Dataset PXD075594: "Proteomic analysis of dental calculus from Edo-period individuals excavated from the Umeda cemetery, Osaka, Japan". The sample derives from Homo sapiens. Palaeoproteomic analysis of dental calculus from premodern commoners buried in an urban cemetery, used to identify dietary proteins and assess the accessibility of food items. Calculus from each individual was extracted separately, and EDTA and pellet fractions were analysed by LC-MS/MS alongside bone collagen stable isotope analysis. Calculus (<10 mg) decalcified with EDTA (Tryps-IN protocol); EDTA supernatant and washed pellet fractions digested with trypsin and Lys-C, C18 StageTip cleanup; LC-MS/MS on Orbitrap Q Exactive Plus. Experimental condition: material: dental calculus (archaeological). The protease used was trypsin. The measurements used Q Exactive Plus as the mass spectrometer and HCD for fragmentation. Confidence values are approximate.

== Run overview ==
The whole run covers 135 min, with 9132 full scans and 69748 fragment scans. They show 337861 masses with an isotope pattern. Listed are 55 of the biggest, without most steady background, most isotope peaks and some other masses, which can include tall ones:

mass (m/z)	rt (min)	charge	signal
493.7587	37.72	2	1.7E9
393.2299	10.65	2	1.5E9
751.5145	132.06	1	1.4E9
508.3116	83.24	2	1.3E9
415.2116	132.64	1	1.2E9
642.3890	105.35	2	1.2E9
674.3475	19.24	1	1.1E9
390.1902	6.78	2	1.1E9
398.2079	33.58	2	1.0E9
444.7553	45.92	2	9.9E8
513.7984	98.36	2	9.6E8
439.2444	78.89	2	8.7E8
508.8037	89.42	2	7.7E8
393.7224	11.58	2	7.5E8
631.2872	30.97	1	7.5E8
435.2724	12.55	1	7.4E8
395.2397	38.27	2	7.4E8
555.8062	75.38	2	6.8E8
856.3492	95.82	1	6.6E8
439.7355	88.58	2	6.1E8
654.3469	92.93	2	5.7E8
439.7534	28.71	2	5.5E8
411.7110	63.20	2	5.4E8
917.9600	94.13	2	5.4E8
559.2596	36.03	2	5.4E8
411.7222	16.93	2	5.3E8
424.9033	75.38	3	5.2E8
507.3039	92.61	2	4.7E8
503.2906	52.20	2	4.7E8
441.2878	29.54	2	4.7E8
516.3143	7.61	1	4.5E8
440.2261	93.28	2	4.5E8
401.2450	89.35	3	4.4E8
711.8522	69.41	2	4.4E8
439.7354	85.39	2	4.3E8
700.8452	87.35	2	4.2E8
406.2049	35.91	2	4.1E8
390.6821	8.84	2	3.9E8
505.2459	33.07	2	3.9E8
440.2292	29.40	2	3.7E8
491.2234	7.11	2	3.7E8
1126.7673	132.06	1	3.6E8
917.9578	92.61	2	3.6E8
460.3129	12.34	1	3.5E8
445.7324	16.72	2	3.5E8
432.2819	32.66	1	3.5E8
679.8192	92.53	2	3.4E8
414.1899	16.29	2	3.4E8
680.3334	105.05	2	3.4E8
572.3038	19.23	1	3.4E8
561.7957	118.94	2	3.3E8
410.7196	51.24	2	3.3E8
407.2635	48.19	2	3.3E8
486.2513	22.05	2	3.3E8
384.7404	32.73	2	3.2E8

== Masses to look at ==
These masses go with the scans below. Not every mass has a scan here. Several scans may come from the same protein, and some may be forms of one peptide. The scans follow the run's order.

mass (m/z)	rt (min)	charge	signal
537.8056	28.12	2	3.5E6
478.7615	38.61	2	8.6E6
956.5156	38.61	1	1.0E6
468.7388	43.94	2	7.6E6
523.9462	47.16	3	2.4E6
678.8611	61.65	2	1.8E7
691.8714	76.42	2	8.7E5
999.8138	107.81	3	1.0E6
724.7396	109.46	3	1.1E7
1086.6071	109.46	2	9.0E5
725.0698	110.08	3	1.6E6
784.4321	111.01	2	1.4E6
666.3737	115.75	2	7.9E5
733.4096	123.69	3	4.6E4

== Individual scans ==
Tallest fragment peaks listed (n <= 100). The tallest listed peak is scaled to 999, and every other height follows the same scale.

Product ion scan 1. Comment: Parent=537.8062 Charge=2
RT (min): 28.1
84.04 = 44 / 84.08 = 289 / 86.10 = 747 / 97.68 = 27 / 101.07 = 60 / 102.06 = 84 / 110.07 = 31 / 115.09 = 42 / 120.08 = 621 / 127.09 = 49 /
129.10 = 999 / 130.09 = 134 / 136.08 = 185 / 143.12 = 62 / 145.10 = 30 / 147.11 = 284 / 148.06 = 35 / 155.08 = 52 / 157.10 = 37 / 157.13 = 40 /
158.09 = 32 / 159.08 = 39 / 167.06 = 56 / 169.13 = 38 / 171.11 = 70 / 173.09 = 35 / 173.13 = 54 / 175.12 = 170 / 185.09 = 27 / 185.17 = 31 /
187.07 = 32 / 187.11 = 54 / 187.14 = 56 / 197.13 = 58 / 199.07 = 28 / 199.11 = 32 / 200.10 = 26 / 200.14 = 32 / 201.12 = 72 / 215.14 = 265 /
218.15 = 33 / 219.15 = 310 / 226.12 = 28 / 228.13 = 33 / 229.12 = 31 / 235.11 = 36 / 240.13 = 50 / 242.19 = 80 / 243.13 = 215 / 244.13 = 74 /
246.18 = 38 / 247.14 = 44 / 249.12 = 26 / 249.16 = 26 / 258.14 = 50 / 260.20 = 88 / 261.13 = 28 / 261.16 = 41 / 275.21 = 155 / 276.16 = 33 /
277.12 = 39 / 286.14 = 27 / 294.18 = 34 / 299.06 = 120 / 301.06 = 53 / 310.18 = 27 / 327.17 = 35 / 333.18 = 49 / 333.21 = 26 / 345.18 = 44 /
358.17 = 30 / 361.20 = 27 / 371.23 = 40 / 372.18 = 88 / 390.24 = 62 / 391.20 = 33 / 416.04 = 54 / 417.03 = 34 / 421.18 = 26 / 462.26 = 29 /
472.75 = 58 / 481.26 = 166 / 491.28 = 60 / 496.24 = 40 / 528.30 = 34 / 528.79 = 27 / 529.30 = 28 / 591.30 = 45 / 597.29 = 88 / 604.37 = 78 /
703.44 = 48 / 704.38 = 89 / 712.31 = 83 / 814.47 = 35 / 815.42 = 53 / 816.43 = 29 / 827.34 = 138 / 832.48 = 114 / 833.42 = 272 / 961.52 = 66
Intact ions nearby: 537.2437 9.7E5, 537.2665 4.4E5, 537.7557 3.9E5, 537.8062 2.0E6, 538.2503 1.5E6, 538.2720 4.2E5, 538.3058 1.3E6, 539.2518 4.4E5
Peptide: LEEVLTN[Deamidated]KK
Match confidence: secure, 99%
Source protein: Glutathione S-transferase omega-1 (GSTO1, P78417)
Assignments: 129.10 (y1-H2O), 86.10 (L/I immonium), 84.08 (K-NH3 immonium), 147.11 (y1), 215.14 (a2), 243.13 (b2), 481.26 (y8++), 275.21 (y2), 130.09 (y1-NH3), 832.48 (y7), 372.18 (b3), 102.06 (E immonium), 604.37 (y5), 961.52 (y8), 390.24 (y3), 491.28 (y4), 472.75 (y8-NH3++), 703.44 (y6), 345.18 (internal TN[Deamidated]K), 84.04 (E-H2O immonium), 327.17 (internal TN[Deamidated]K-H2O), 814.47 (y7-H2O), 529.30 (p-NH3++), 528.79 (p-H2O++)

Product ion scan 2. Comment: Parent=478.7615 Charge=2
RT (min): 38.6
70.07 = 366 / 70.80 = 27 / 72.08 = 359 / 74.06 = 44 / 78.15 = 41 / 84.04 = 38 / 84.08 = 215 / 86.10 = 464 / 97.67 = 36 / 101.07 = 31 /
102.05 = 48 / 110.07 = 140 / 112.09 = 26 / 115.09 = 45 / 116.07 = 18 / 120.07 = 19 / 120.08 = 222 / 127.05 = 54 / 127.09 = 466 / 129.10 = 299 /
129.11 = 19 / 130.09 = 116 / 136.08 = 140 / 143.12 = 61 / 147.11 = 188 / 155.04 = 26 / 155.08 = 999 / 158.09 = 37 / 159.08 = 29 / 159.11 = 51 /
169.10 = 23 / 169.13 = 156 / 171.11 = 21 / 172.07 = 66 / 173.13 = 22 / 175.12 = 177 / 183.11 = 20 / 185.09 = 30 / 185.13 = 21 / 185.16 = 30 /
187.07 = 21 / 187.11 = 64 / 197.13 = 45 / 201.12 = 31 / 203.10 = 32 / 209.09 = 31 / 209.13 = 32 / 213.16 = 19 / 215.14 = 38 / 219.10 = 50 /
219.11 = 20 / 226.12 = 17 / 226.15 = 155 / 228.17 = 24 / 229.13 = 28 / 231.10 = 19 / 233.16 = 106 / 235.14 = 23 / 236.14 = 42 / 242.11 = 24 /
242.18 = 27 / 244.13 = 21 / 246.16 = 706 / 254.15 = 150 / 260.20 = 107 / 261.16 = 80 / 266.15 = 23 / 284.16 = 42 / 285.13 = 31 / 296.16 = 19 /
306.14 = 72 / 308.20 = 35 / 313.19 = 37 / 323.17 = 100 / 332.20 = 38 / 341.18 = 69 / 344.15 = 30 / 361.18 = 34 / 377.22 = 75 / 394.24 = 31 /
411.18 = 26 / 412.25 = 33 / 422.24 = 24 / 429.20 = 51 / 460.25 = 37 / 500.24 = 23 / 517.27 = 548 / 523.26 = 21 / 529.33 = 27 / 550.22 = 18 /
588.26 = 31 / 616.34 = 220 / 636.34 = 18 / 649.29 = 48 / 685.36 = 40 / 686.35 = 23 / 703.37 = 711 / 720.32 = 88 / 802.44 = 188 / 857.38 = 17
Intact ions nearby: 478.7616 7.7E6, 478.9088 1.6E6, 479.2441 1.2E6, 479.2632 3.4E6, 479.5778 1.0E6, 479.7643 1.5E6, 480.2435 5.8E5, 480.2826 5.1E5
Peptide: GPVSVGVDAR
Match confidence: secure, 99%
Source protein: Cathepsin S (CTSS, P25774)
Assignments: 155.08 (b2), 703.37 (y7), 246.16 (y2), 517.27 (y5), 127.09 (a2), 70.07 (P immonium), 72.08 (V immonium), 616.34 (y6), 802.44 (y8), 175.12 (y1), 169.13 (internal PV-CO), 226.15 (a3), 254.15 (b3), 323.17 (b4-H2O), 341.18 (b4), 187.11 (internal VS), 159.11 (internal VS-CO), 197.13 (internal PV), 236.14 (b3-H2O), 284.16 (internal PVS), 685.36 (y7-H2O), 158.09 (y1-NH3), 460.25 (y4), 313.19 (a4), 361.18 (y3), 344.15 (y3-NH3), 159.08 (internal DA-CO), 229.13 (y2-NH3), 112.09 (R-NH3 immonium), 422.24 (b5-H2O), 500.24 (y5-NH3), 169.10 (internal VS-H2O), 686.35 (y7-NH3), 266.15 (internal PVS-H2O), 187.07 (internal DA), 244.13 (internal SVG), 129.11 (R immonium), 226.12 (internal SVG-H2O)

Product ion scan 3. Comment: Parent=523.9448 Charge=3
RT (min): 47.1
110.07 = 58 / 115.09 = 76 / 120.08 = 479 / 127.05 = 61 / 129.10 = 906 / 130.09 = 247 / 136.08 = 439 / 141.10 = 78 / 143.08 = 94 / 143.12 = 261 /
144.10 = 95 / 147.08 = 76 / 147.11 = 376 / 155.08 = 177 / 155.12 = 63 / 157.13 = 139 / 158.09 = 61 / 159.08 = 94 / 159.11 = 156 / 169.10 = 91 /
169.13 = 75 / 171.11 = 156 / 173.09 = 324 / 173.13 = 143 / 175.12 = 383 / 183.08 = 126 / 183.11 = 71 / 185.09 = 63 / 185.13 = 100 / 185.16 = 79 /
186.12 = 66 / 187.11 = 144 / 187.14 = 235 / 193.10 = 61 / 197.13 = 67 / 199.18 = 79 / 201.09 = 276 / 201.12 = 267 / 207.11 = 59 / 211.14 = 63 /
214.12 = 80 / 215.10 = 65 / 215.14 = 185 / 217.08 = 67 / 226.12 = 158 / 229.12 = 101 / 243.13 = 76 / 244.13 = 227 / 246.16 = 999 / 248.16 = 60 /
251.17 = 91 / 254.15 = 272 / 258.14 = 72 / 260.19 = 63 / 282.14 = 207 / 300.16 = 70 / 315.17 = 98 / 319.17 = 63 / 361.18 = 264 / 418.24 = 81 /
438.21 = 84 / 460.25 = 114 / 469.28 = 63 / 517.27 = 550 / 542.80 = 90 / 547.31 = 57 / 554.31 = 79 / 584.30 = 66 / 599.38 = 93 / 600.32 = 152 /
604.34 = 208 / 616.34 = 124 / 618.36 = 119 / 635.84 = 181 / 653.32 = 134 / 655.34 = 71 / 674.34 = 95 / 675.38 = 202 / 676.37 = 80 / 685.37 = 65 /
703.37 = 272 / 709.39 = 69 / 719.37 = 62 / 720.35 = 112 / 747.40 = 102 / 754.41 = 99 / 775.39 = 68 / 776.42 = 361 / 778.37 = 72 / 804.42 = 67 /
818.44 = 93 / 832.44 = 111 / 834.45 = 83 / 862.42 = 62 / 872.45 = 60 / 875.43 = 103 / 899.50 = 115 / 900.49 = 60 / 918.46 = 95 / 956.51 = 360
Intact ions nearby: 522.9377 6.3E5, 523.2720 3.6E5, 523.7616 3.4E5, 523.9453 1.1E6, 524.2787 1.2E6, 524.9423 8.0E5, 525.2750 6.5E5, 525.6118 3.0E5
Compared with scan 2, this peptide measures about 613.30 Da heavier. Shared peaks include that scan's y1, y2, y3, y4, y5, y6 and y7.
Peptide: EAVAN[Deamidated]KGPVSVGVDAR
Match confidence: secure, 99%
Source protein: Cathepsin S (CTSS, P25774)
Assignments: 246.16 (y2), 517.27 (y5), 175.12 (y1), 956.51 (y10), 173.09 (a2), 201.09 (b2), 254.15 (internal GPV), 703.37 (y7), 361.18 (y3), 244.13 (internal SVG), 282.14 (b3-H2O), 635.84 (y13++), 226.12 (internal SVG-H2O), 600.32 (y12++), 653.32 (b7-H2O), 183.08 (b2-H2O), 616.34 (y6), 899.50 (y9), 460.25 (y4), 315.17 (internal AN[Deamidated]K), 542.80 (y11++), 676.37 (y14-H2O++), 300.16 (b3), 685.37 (y14++), 158.09 (y1-NH3)

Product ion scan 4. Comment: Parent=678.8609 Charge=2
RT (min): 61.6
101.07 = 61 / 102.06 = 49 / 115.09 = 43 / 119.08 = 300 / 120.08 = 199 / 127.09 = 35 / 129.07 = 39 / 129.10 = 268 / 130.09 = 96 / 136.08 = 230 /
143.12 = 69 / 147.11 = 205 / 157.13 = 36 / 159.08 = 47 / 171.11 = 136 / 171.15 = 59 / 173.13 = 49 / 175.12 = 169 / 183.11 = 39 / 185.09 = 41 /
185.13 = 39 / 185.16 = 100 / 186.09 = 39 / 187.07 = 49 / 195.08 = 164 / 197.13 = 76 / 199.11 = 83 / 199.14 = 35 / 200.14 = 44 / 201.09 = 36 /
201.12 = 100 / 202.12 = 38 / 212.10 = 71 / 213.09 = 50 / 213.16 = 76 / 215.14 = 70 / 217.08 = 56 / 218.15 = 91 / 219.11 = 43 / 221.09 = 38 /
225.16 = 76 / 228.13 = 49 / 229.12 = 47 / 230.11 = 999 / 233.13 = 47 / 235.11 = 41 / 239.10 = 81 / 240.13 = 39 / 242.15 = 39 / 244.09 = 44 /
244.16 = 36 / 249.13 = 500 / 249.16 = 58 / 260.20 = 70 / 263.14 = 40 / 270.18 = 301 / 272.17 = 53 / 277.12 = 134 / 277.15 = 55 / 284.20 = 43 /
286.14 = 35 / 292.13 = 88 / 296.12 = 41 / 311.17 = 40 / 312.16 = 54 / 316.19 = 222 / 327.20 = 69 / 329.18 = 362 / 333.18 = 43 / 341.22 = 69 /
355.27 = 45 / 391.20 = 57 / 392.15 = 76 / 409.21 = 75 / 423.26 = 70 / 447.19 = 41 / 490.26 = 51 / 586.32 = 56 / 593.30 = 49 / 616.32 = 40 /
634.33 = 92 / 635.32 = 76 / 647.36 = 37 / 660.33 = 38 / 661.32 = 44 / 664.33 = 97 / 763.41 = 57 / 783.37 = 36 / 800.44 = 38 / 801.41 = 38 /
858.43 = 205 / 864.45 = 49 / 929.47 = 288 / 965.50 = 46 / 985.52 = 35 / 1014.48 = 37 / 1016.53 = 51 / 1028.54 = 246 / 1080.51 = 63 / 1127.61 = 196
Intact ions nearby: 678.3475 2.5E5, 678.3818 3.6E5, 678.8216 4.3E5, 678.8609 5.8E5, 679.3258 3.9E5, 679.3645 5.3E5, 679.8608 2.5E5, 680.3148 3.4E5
Peptide: TQVVAGTNYYIK
Match confidence: secure, 99%
Source protein: Cystatin-A (CSTA, P01040)
Assignments: 230.11 (b2), 329.18 (b3), 270.18 (internal VVA), 929.47 (y8), 129.10 (y1-H2O), 1028.54 (y9), 136.08 (Y immonium), 147.11 (y1), 858.43 (y7), 1127.61 (y10), 130.09 (y1-NH3), 212.10 (b2-H2O), 423.26 (y3), 260.20 (y2), 327.20 (internal QVV), 101.07 (Q immonium), 586.32 (y4), 312.16 (b3-NH3), 213.09 (b2-NH3), 228.13 (internal VAG), 311.17 (b3-H2O), 801.41 (y6), 202.12 (a2)

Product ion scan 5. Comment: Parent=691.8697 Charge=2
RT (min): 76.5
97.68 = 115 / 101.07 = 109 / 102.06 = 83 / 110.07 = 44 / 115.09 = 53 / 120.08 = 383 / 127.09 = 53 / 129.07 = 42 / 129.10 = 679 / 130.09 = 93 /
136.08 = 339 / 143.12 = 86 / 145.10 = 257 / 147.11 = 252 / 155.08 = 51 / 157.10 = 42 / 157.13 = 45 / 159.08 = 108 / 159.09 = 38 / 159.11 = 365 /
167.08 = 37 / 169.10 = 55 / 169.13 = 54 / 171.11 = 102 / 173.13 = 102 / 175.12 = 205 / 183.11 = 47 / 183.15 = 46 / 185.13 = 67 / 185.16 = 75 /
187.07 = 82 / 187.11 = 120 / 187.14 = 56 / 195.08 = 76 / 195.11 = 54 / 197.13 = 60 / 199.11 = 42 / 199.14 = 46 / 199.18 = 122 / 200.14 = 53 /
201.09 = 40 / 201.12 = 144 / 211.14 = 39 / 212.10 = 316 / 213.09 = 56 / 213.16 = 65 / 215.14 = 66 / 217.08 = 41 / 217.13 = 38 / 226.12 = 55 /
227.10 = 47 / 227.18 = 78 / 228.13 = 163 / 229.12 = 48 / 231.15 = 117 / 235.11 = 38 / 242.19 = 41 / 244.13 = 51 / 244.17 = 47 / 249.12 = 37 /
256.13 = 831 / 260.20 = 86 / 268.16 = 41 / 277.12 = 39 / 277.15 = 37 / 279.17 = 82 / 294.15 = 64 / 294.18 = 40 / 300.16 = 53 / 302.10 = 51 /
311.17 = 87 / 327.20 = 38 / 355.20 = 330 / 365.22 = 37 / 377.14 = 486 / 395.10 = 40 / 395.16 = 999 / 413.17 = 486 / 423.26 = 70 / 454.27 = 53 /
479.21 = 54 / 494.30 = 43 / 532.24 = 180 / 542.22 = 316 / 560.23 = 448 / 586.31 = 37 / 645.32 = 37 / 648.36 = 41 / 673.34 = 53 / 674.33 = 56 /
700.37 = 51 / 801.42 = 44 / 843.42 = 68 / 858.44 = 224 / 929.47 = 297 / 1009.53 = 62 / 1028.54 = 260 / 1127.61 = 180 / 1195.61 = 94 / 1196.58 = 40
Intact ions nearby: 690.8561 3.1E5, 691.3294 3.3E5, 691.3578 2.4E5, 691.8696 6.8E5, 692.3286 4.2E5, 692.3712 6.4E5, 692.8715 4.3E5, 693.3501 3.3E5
Relative to scan 4, the neutral mass is about 26.02 Da heavier. The peaks in common include scan 4's y2, y3, y4, y6, y7, y8, y9 and y10. Shifted by that mass: scan 4's b2 to 256.13, b3 to 355.20.
Peptide: [Delta:H(2)C(2)]-TQVVAGTNYYIK
Match confidence: probable, 85%
Source protein: Cystatin-A (CSTA, P01040)
Assignments: 256.13 (b2), 129.10 (y1-H2O), 136.08 (Y immonium), 355.20 (b3), 542.22 (internal TNYY), 929.47 (y8), 1028.54 (y9), 147.11 (y1), 858.44 (y7), 1127.61 (y10), 228.13 (a2), 101.07 (Q immonium), 130.09 (y1-NH3), 260.20 (y2), 423.26 (y3), 454.27 (b4), 700.37 (y5), 801.42 (y6), 242.19 (y2-H2O), 327.20 (a3), 586.31 (y4)

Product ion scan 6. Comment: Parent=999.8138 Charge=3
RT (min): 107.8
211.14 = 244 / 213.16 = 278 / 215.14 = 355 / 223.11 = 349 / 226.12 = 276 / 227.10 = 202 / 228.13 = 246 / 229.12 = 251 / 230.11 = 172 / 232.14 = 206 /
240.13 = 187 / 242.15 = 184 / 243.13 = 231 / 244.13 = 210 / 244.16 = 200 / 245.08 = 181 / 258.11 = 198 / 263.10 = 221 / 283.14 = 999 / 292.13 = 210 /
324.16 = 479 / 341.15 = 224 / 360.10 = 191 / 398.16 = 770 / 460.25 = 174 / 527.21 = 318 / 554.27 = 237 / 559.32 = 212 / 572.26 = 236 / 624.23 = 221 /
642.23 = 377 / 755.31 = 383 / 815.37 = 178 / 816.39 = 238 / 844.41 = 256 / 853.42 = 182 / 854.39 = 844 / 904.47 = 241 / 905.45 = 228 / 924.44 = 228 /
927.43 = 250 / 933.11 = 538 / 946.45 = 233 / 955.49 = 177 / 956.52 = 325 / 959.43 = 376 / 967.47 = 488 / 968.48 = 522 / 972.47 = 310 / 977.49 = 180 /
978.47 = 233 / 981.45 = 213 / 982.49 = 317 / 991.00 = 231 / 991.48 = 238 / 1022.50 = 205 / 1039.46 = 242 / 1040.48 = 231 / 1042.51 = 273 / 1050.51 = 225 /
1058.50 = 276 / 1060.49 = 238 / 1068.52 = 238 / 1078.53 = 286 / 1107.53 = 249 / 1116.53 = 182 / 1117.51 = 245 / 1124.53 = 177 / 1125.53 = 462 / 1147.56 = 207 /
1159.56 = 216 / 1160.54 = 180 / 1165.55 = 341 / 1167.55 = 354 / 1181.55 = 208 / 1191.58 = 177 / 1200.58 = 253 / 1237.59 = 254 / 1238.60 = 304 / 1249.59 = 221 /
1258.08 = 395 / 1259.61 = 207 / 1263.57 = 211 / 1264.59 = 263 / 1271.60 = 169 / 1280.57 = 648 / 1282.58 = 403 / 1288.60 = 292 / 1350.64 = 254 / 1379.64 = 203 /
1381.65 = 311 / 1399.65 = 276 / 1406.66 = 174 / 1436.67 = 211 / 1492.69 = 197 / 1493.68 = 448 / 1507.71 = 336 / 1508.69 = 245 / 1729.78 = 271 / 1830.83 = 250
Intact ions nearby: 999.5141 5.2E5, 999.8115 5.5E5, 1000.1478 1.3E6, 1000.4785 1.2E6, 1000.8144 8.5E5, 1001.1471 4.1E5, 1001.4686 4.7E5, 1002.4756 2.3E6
Peptide: SLPGQN[Deamidated]EDLVLTGYQVDKN[Deamidated]KDDELTGF
Match confidence: probable, 85%
Competing matches: SLPGQ[Deamidated]NEDLVLTGYQVDKN[Deamidated]KDDELTGF (outside chance, 10%)
Source protein: Cystatin-A (CSTA, P01040)
Assignments (best match): 933.11 (y25+++), 324.16 (y3), 1282.58 (y11), 1258.08 (y22++), 1167.55 (y10), 223.11 (y2), 1381.65 (y12), 972.47 (y17++), 1078.53 (y19++), 1729.78 (y15), 1264.59 (y11-H2O), 1350.64 (y24++), 1200.58 (y21++), 1830.83 (y16), 1039.46 (y9), 924.44 (y8), 1249.59 (y22-NH3++), 1379.64 (b25-NH3++), 1492.69 (y13-NH3), 1191.58 (y21-H2O++)

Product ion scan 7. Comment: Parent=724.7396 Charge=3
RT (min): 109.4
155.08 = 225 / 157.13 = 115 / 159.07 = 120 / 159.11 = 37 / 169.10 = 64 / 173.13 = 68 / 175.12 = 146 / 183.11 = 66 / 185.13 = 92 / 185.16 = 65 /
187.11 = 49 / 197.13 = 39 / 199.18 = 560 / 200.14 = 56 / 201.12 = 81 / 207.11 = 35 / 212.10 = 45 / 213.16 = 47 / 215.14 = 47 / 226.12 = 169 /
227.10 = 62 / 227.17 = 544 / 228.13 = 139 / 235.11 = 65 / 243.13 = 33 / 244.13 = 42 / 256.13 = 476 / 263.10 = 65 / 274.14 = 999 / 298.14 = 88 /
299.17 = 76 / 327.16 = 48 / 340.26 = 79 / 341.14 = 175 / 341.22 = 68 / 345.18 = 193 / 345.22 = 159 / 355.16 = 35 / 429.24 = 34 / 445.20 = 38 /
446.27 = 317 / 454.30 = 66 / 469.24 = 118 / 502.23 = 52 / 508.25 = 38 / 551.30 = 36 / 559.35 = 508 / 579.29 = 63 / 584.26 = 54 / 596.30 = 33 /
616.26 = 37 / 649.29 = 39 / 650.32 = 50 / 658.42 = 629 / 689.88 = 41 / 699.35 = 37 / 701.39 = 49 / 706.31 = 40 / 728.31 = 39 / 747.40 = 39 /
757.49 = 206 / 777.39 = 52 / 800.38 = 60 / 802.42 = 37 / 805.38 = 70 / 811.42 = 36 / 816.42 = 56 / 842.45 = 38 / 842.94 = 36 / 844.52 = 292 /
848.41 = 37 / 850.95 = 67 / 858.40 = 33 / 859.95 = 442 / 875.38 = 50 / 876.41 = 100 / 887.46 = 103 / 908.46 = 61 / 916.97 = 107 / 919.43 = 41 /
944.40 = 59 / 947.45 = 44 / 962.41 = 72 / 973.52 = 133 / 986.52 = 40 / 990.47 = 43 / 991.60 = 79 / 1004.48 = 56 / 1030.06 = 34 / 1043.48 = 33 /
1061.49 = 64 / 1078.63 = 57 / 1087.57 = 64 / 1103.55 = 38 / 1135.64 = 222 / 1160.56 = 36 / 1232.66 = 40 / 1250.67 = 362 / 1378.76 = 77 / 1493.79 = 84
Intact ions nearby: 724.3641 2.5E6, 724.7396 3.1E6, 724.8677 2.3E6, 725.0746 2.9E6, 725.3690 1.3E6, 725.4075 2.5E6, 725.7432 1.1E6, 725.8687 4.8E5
Peptide: ILLNPQDKDGSFSVVITGLR
Match confidence: secure, 99%
Source protein: Polymeric immunoglobulin receptor (PIGR, P01833)
Assignments: 658.42 (y6), 199.18 (a2), 227.17 (b2), 559.35 (y5), 859.95 (y16++), 1250.67 (y12), 446.27 (y4), 844.52 (y8), 1135.64 (y11), 757.49 (y7), 341.14 (internal PQD), 226.12 (internal PQ), 345.22 (y3), 175.12 (y1), 228.13 (internal LN), 973.52 (y18++), 159.07 (internal TG), 469.24 (internal PQDK), 916.97 (y17++), 1493.79 (y14), 340.26 (b3), 1378.76 (y13), 341.22 (internal LLN), 850.95 (y16-H2O++), 454.30 (b4), 185.16 (internal VI-CO), 235.11 (internal SF), 169.10 (internal SV-H2O), 908.46 (y17-NH3++), 1078.63 (y10), 200.14 (internal LN-CO), 584.26 (internal PQDKD), 187.11 (internal SV), 215.14 (internal IT), 213.16 (internal VI), 212.10 (internal NP), 244.13 (internal DK), 689.88 (y13++), 1232.66 (y12-H2O), 747.40 (y14++), 197.13 (internal IT-H2O), 159.11 (internal SV-CO), 802.42 (y15-H2O++), 699.35 (b13-H2O++), 811.42 (y15++), 207.11 (internal SF-CO), 1030.06 (y19++), 429.24 (y4-NH3)

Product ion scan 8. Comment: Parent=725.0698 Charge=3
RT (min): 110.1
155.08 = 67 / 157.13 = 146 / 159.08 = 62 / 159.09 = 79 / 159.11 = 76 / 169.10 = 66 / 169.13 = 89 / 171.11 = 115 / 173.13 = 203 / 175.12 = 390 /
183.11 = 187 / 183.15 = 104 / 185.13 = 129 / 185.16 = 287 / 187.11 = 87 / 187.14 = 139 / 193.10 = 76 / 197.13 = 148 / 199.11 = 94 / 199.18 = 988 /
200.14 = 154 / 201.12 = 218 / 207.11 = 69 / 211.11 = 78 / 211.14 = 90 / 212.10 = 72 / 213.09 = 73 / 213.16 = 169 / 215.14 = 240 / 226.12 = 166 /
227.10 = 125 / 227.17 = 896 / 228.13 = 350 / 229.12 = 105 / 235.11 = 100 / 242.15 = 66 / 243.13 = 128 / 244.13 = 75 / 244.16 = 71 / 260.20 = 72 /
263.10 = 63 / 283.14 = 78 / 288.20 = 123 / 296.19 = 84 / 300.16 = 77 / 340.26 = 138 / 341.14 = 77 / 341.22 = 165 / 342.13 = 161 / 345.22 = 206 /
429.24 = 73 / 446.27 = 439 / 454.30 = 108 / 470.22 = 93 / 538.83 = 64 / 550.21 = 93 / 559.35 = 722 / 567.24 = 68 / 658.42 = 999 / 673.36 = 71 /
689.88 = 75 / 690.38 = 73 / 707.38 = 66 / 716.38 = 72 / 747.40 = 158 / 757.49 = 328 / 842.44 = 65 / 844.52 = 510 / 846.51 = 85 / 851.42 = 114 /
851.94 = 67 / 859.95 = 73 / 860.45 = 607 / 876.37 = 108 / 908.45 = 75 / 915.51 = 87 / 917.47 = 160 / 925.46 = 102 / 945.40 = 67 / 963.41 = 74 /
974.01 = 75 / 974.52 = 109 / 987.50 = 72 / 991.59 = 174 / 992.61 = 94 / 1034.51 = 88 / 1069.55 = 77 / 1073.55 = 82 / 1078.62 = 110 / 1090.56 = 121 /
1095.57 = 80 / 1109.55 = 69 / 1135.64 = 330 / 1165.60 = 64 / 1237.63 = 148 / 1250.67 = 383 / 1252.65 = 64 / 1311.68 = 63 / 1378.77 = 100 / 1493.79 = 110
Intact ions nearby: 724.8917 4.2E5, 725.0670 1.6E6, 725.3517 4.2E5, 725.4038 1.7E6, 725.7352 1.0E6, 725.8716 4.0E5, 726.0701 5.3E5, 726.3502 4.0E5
Against scan 7, this peptide measures about 0.99 Da heavier. The peaks in common include scan 7's y8, y10, y11, y12, y13, y13++, y14 and y14++. Moved by the same mass, divided by the ion's charge: that scan's y16++ to 860.45, y17++ to 917.47, y18++ to 974.01.
Peptide: ILLNPQ[Deamidated]DKDGSFSVVITGLR
Match confidence: probable, 95%
Source protein: Polymeric immunoglobulin receptor (PIGR, P01833)
Assignments: 658.42 (y6), 199.18 (a2), 227.17 (b2), 559.35 (y5), 860.45 (y16++), 844.52 (y8), 446.27 (y4), 175.12 (y1), 1250.67 (y12), 228.13 (internal LN), 1135.64 (y11), 757.49 (y7), 185.16 (internal VI-CO), 215.14 (internal IT), 345.22 (y3), 991.59 (y9), 213.16 (internal VI), 341.22 (internal LLN), 342.13 (internal PQ[Deamidated]D), 917.47 (y17++), 747.40 (y14++), 200.14 (internal LN-CO), 197.13 (internal IT-H2O), 187.14 (internal IT-CO), 340.26 (b3), 227.10 (internal PQ[Deamidated]), 288.20 (y2), 171.11 (internal GL), 1493.79 (y14), 1078.62 (y10), 974.52 (y18++ iso1), 454.30 (b4), 235.11 (internal SF), 1378.77 (y13), 199.11 (internal PQ[Deamidated]-CO), 470.22 (internal PQ[Deamidated]DK), 187.11 (internal SV), 1095.57 (b10), 341.14 (internal NPQ[Deamidated]), 159.11 (internal SV-CO), 689.88 (y13++), 908.45 (y17-H2O++), 244.13 (internal DK), 974.01 (y18++), 429.24 (y4-NH3), 212.10 (internal NP), 207.11 (internal SF-CO), 851.94 (y16-NH3++), 169.10 (internal SV-H2O), 159.08 (internal TG)

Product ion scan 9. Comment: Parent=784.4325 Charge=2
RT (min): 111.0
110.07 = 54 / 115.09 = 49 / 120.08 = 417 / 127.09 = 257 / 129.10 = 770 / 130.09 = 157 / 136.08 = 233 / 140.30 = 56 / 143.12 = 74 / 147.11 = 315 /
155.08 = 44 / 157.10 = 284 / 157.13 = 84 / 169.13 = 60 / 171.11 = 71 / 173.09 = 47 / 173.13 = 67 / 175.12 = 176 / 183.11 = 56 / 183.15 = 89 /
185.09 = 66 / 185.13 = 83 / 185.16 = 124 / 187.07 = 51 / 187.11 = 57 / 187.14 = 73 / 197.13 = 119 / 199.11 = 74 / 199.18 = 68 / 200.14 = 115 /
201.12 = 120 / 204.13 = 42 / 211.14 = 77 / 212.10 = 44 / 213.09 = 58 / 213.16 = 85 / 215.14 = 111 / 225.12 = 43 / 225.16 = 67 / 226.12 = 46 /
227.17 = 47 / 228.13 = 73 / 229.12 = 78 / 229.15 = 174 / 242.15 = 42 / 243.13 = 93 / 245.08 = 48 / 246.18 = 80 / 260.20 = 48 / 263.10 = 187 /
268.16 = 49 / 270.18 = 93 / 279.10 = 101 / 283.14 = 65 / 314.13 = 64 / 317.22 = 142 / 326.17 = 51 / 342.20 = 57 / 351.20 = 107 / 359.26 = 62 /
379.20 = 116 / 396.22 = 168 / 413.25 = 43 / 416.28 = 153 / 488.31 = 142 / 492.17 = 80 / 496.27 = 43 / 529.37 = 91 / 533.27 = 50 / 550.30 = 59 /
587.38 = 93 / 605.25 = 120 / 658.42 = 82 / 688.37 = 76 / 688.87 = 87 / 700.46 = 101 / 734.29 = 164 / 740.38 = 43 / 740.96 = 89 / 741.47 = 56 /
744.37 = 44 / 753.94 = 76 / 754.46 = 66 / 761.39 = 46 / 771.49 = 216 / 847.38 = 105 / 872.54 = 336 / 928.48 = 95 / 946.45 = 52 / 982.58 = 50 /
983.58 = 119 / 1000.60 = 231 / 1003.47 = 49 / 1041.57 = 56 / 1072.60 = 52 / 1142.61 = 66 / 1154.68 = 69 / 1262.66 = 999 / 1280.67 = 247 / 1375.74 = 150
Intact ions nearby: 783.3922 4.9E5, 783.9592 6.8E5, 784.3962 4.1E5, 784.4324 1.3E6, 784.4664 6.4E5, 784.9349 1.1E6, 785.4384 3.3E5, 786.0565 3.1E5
Peptide: unknown

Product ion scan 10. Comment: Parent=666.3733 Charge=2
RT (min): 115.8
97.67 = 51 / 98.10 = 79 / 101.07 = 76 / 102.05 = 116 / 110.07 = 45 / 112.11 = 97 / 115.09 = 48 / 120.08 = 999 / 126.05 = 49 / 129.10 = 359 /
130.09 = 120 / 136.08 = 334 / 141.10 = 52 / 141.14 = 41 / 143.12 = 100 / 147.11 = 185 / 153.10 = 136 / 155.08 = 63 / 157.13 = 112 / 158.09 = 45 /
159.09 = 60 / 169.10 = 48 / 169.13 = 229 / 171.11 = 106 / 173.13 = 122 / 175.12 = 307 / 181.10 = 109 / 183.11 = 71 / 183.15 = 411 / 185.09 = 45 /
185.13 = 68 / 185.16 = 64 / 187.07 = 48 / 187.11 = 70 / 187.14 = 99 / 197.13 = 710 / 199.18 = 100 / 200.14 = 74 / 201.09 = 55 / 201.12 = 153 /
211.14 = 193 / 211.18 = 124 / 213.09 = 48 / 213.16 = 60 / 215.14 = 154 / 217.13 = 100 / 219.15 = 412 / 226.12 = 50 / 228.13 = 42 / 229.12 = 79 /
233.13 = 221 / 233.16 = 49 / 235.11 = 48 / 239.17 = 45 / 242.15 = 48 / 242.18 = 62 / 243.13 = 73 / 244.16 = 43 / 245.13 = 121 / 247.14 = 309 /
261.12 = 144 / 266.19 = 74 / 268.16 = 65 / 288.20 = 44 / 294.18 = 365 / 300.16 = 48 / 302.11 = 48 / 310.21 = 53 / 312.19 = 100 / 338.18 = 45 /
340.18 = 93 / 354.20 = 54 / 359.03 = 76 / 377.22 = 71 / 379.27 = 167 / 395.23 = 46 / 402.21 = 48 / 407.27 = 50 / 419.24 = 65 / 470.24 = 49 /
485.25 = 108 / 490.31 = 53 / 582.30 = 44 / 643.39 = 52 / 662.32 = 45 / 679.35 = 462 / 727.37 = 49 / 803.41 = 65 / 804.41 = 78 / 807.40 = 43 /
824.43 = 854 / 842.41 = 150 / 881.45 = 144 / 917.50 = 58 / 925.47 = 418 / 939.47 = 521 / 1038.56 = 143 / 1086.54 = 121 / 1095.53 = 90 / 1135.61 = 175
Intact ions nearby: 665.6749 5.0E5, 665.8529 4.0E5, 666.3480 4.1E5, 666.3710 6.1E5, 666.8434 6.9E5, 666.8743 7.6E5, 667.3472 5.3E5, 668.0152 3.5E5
Peptide: [Delta:H(2)C(2)]-IGPITPLEFYR
Match confidence: probable, 85%
Source protein: Bleomycin hydrolase (BLMH, Q13867)
Assignments: 120.08 (F immonium), 824.43 (y6), 197.13 (b2), 925.47 (y7), 294.18 (b3), 136.08 (Y immonium), 175.12 (y1), 169.13 (a2), 1135.61 (y9), 1038.56 (y8), 102.05 (E immonium), 485.25 (y3), 312.19 (internal PIT), 112.11 (a1), 340.18 (internal PLE), 266.19 (a3), 268.16 (internal GPI), 727.37 (y5), 158.09 (y1-NH3), 338.18 (y2), 807.40 (y6-NH3)

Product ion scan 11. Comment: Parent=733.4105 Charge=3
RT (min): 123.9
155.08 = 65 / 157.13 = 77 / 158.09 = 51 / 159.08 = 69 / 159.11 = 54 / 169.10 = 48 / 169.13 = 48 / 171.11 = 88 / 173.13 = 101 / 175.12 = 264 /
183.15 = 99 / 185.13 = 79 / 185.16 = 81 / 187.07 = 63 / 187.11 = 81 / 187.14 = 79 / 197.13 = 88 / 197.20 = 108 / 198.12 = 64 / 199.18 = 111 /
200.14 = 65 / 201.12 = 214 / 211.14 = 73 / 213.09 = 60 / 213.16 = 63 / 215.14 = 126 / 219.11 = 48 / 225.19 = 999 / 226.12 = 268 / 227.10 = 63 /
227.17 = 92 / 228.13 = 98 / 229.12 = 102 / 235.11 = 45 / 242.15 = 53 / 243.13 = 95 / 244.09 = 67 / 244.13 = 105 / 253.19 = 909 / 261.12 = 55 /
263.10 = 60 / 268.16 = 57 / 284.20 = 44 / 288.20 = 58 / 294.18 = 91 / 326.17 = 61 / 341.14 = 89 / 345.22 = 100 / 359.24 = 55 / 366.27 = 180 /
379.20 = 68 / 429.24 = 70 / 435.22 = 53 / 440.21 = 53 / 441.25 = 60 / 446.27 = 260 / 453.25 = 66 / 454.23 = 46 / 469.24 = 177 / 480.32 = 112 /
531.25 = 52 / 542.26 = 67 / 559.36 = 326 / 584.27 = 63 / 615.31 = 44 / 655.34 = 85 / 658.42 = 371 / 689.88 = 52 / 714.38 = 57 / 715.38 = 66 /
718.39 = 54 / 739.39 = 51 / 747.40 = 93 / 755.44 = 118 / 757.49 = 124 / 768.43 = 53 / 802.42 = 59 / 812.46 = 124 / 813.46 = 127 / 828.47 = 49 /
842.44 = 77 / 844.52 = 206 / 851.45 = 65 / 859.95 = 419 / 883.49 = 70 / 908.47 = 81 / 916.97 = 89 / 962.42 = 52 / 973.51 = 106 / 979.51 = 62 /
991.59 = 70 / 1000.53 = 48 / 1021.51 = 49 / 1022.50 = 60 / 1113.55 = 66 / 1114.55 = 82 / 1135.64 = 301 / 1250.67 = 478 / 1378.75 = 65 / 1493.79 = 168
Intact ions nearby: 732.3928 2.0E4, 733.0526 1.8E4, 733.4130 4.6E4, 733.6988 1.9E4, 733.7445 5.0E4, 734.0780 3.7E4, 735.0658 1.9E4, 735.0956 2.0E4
Compared with scan 7, this peptide measures about 26.01 Da heavier. Shared peaks include that scan's y12, y13, y13++, y14, y14++, y16++, y17++ and y18++. Shifted by that mass: scan 7's b2 to 253.19, b3 to 366.27, b4 to 480.32.
Peptide: [Delta:H(2)C(2)]-ILLNPQDKDGSFSVVITGLR
Match confidence: probable, 85%
Source protein: Polymeric immunoglobulin receptor (PIGR, P01833)
Assignments: 225.19 (a2), 253.19 (b2), 1250.67 (y12), 859.95 (y16++), 658.42 (y6), 559.36 (y5), 1135.64 (y11), 226.12 (internal PQ), 175.12 (y1), 446.27 (y4), 844.52 (y8), 366.27 (b3), 469.24 (internal PQDK), 1493.79 (y14), 215.14 (internal IT), 757.49 (y7), 480.32 (b4), 199.18 (internal LL-CO), 973.51 (y18++), 244.13 (internal DK), 345.22 (y3), 228.13 (internal LN), 747.40 (y14++), 227.17 (internal LL), 341.14 (internal PQD), 916.97 (y17++), 197.13 (internal IT-H2O), 171.11 (internal GL), 185.16 (internal VI-CO), 187.11 (internal SV), 187.14 (internal IT-CO), 429.24 (y4-NH3), 991.59 (y9), 159.08 (internal TG), 244.09 (internal QD), 453.25 (internal LNPQ), 851.45 (y16-NH3++), 1378.75 (y13), 200.14 (internal LN-CO), 198.12 (internal PQ-CO), 213.16 (internal VI), 802.42 (y15-H2O++), 288.20 (y2), 159.11 (internal SV-CO), 689.88 (y13++), 158.09 (y1-NH3), 169.10 (internal SV-H2O), 235.11 (internal SF)

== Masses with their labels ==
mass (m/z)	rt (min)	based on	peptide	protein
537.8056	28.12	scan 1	LEEVLTN[Deamidated]KK	GSTO1
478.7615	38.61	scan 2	GPVSVGVDAR	CTSS
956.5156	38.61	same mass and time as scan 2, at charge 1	GPVSVGVDAR	CTSS
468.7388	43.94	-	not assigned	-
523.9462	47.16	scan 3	EAVAN[Deamidated]KGPVSVGVDAR	CTSS
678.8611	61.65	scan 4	TQVVAGTNYYIK	CSTA
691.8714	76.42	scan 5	[Delta:H(2)C(2)]-TQVVAGTNYYIK	CSTA
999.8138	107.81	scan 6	SLPGQN[Deamidated]EDLVLTGYQVDKN[Deamidated]KDDELTGF (site uncertain)	CSTA
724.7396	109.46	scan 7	ILLNPQDKDGSFSVVITGLR	PIGR
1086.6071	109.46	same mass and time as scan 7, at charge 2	ILLNPQDKDGSFSVVITGLR	PIGR
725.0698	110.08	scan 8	ILLNPQ[Deamidated]DKDGSFSVVITGLR	PIGR
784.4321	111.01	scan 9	not assigned	-
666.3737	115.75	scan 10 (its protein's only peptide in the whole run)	[Delta:H(2)C(2)]-IGPITPLEFYR	BLMH (rests on one peptide)
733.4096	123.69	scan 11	[Delta:H(2)C(2)]-ILLNPQDKDGSFSVVITGLR	PIGR

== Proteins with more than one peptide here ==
- Scans 2 and 3: 2 peptides of Cathepsin S (CTSS, P25774). These scans cover residues 240-255 of its 331 residues.
- Scans 4, 5 and 6: 2 peptides of Cystatin-A (CSTA, P01040). These scans cover residues 45-56 and 72-98 of its 98 residues.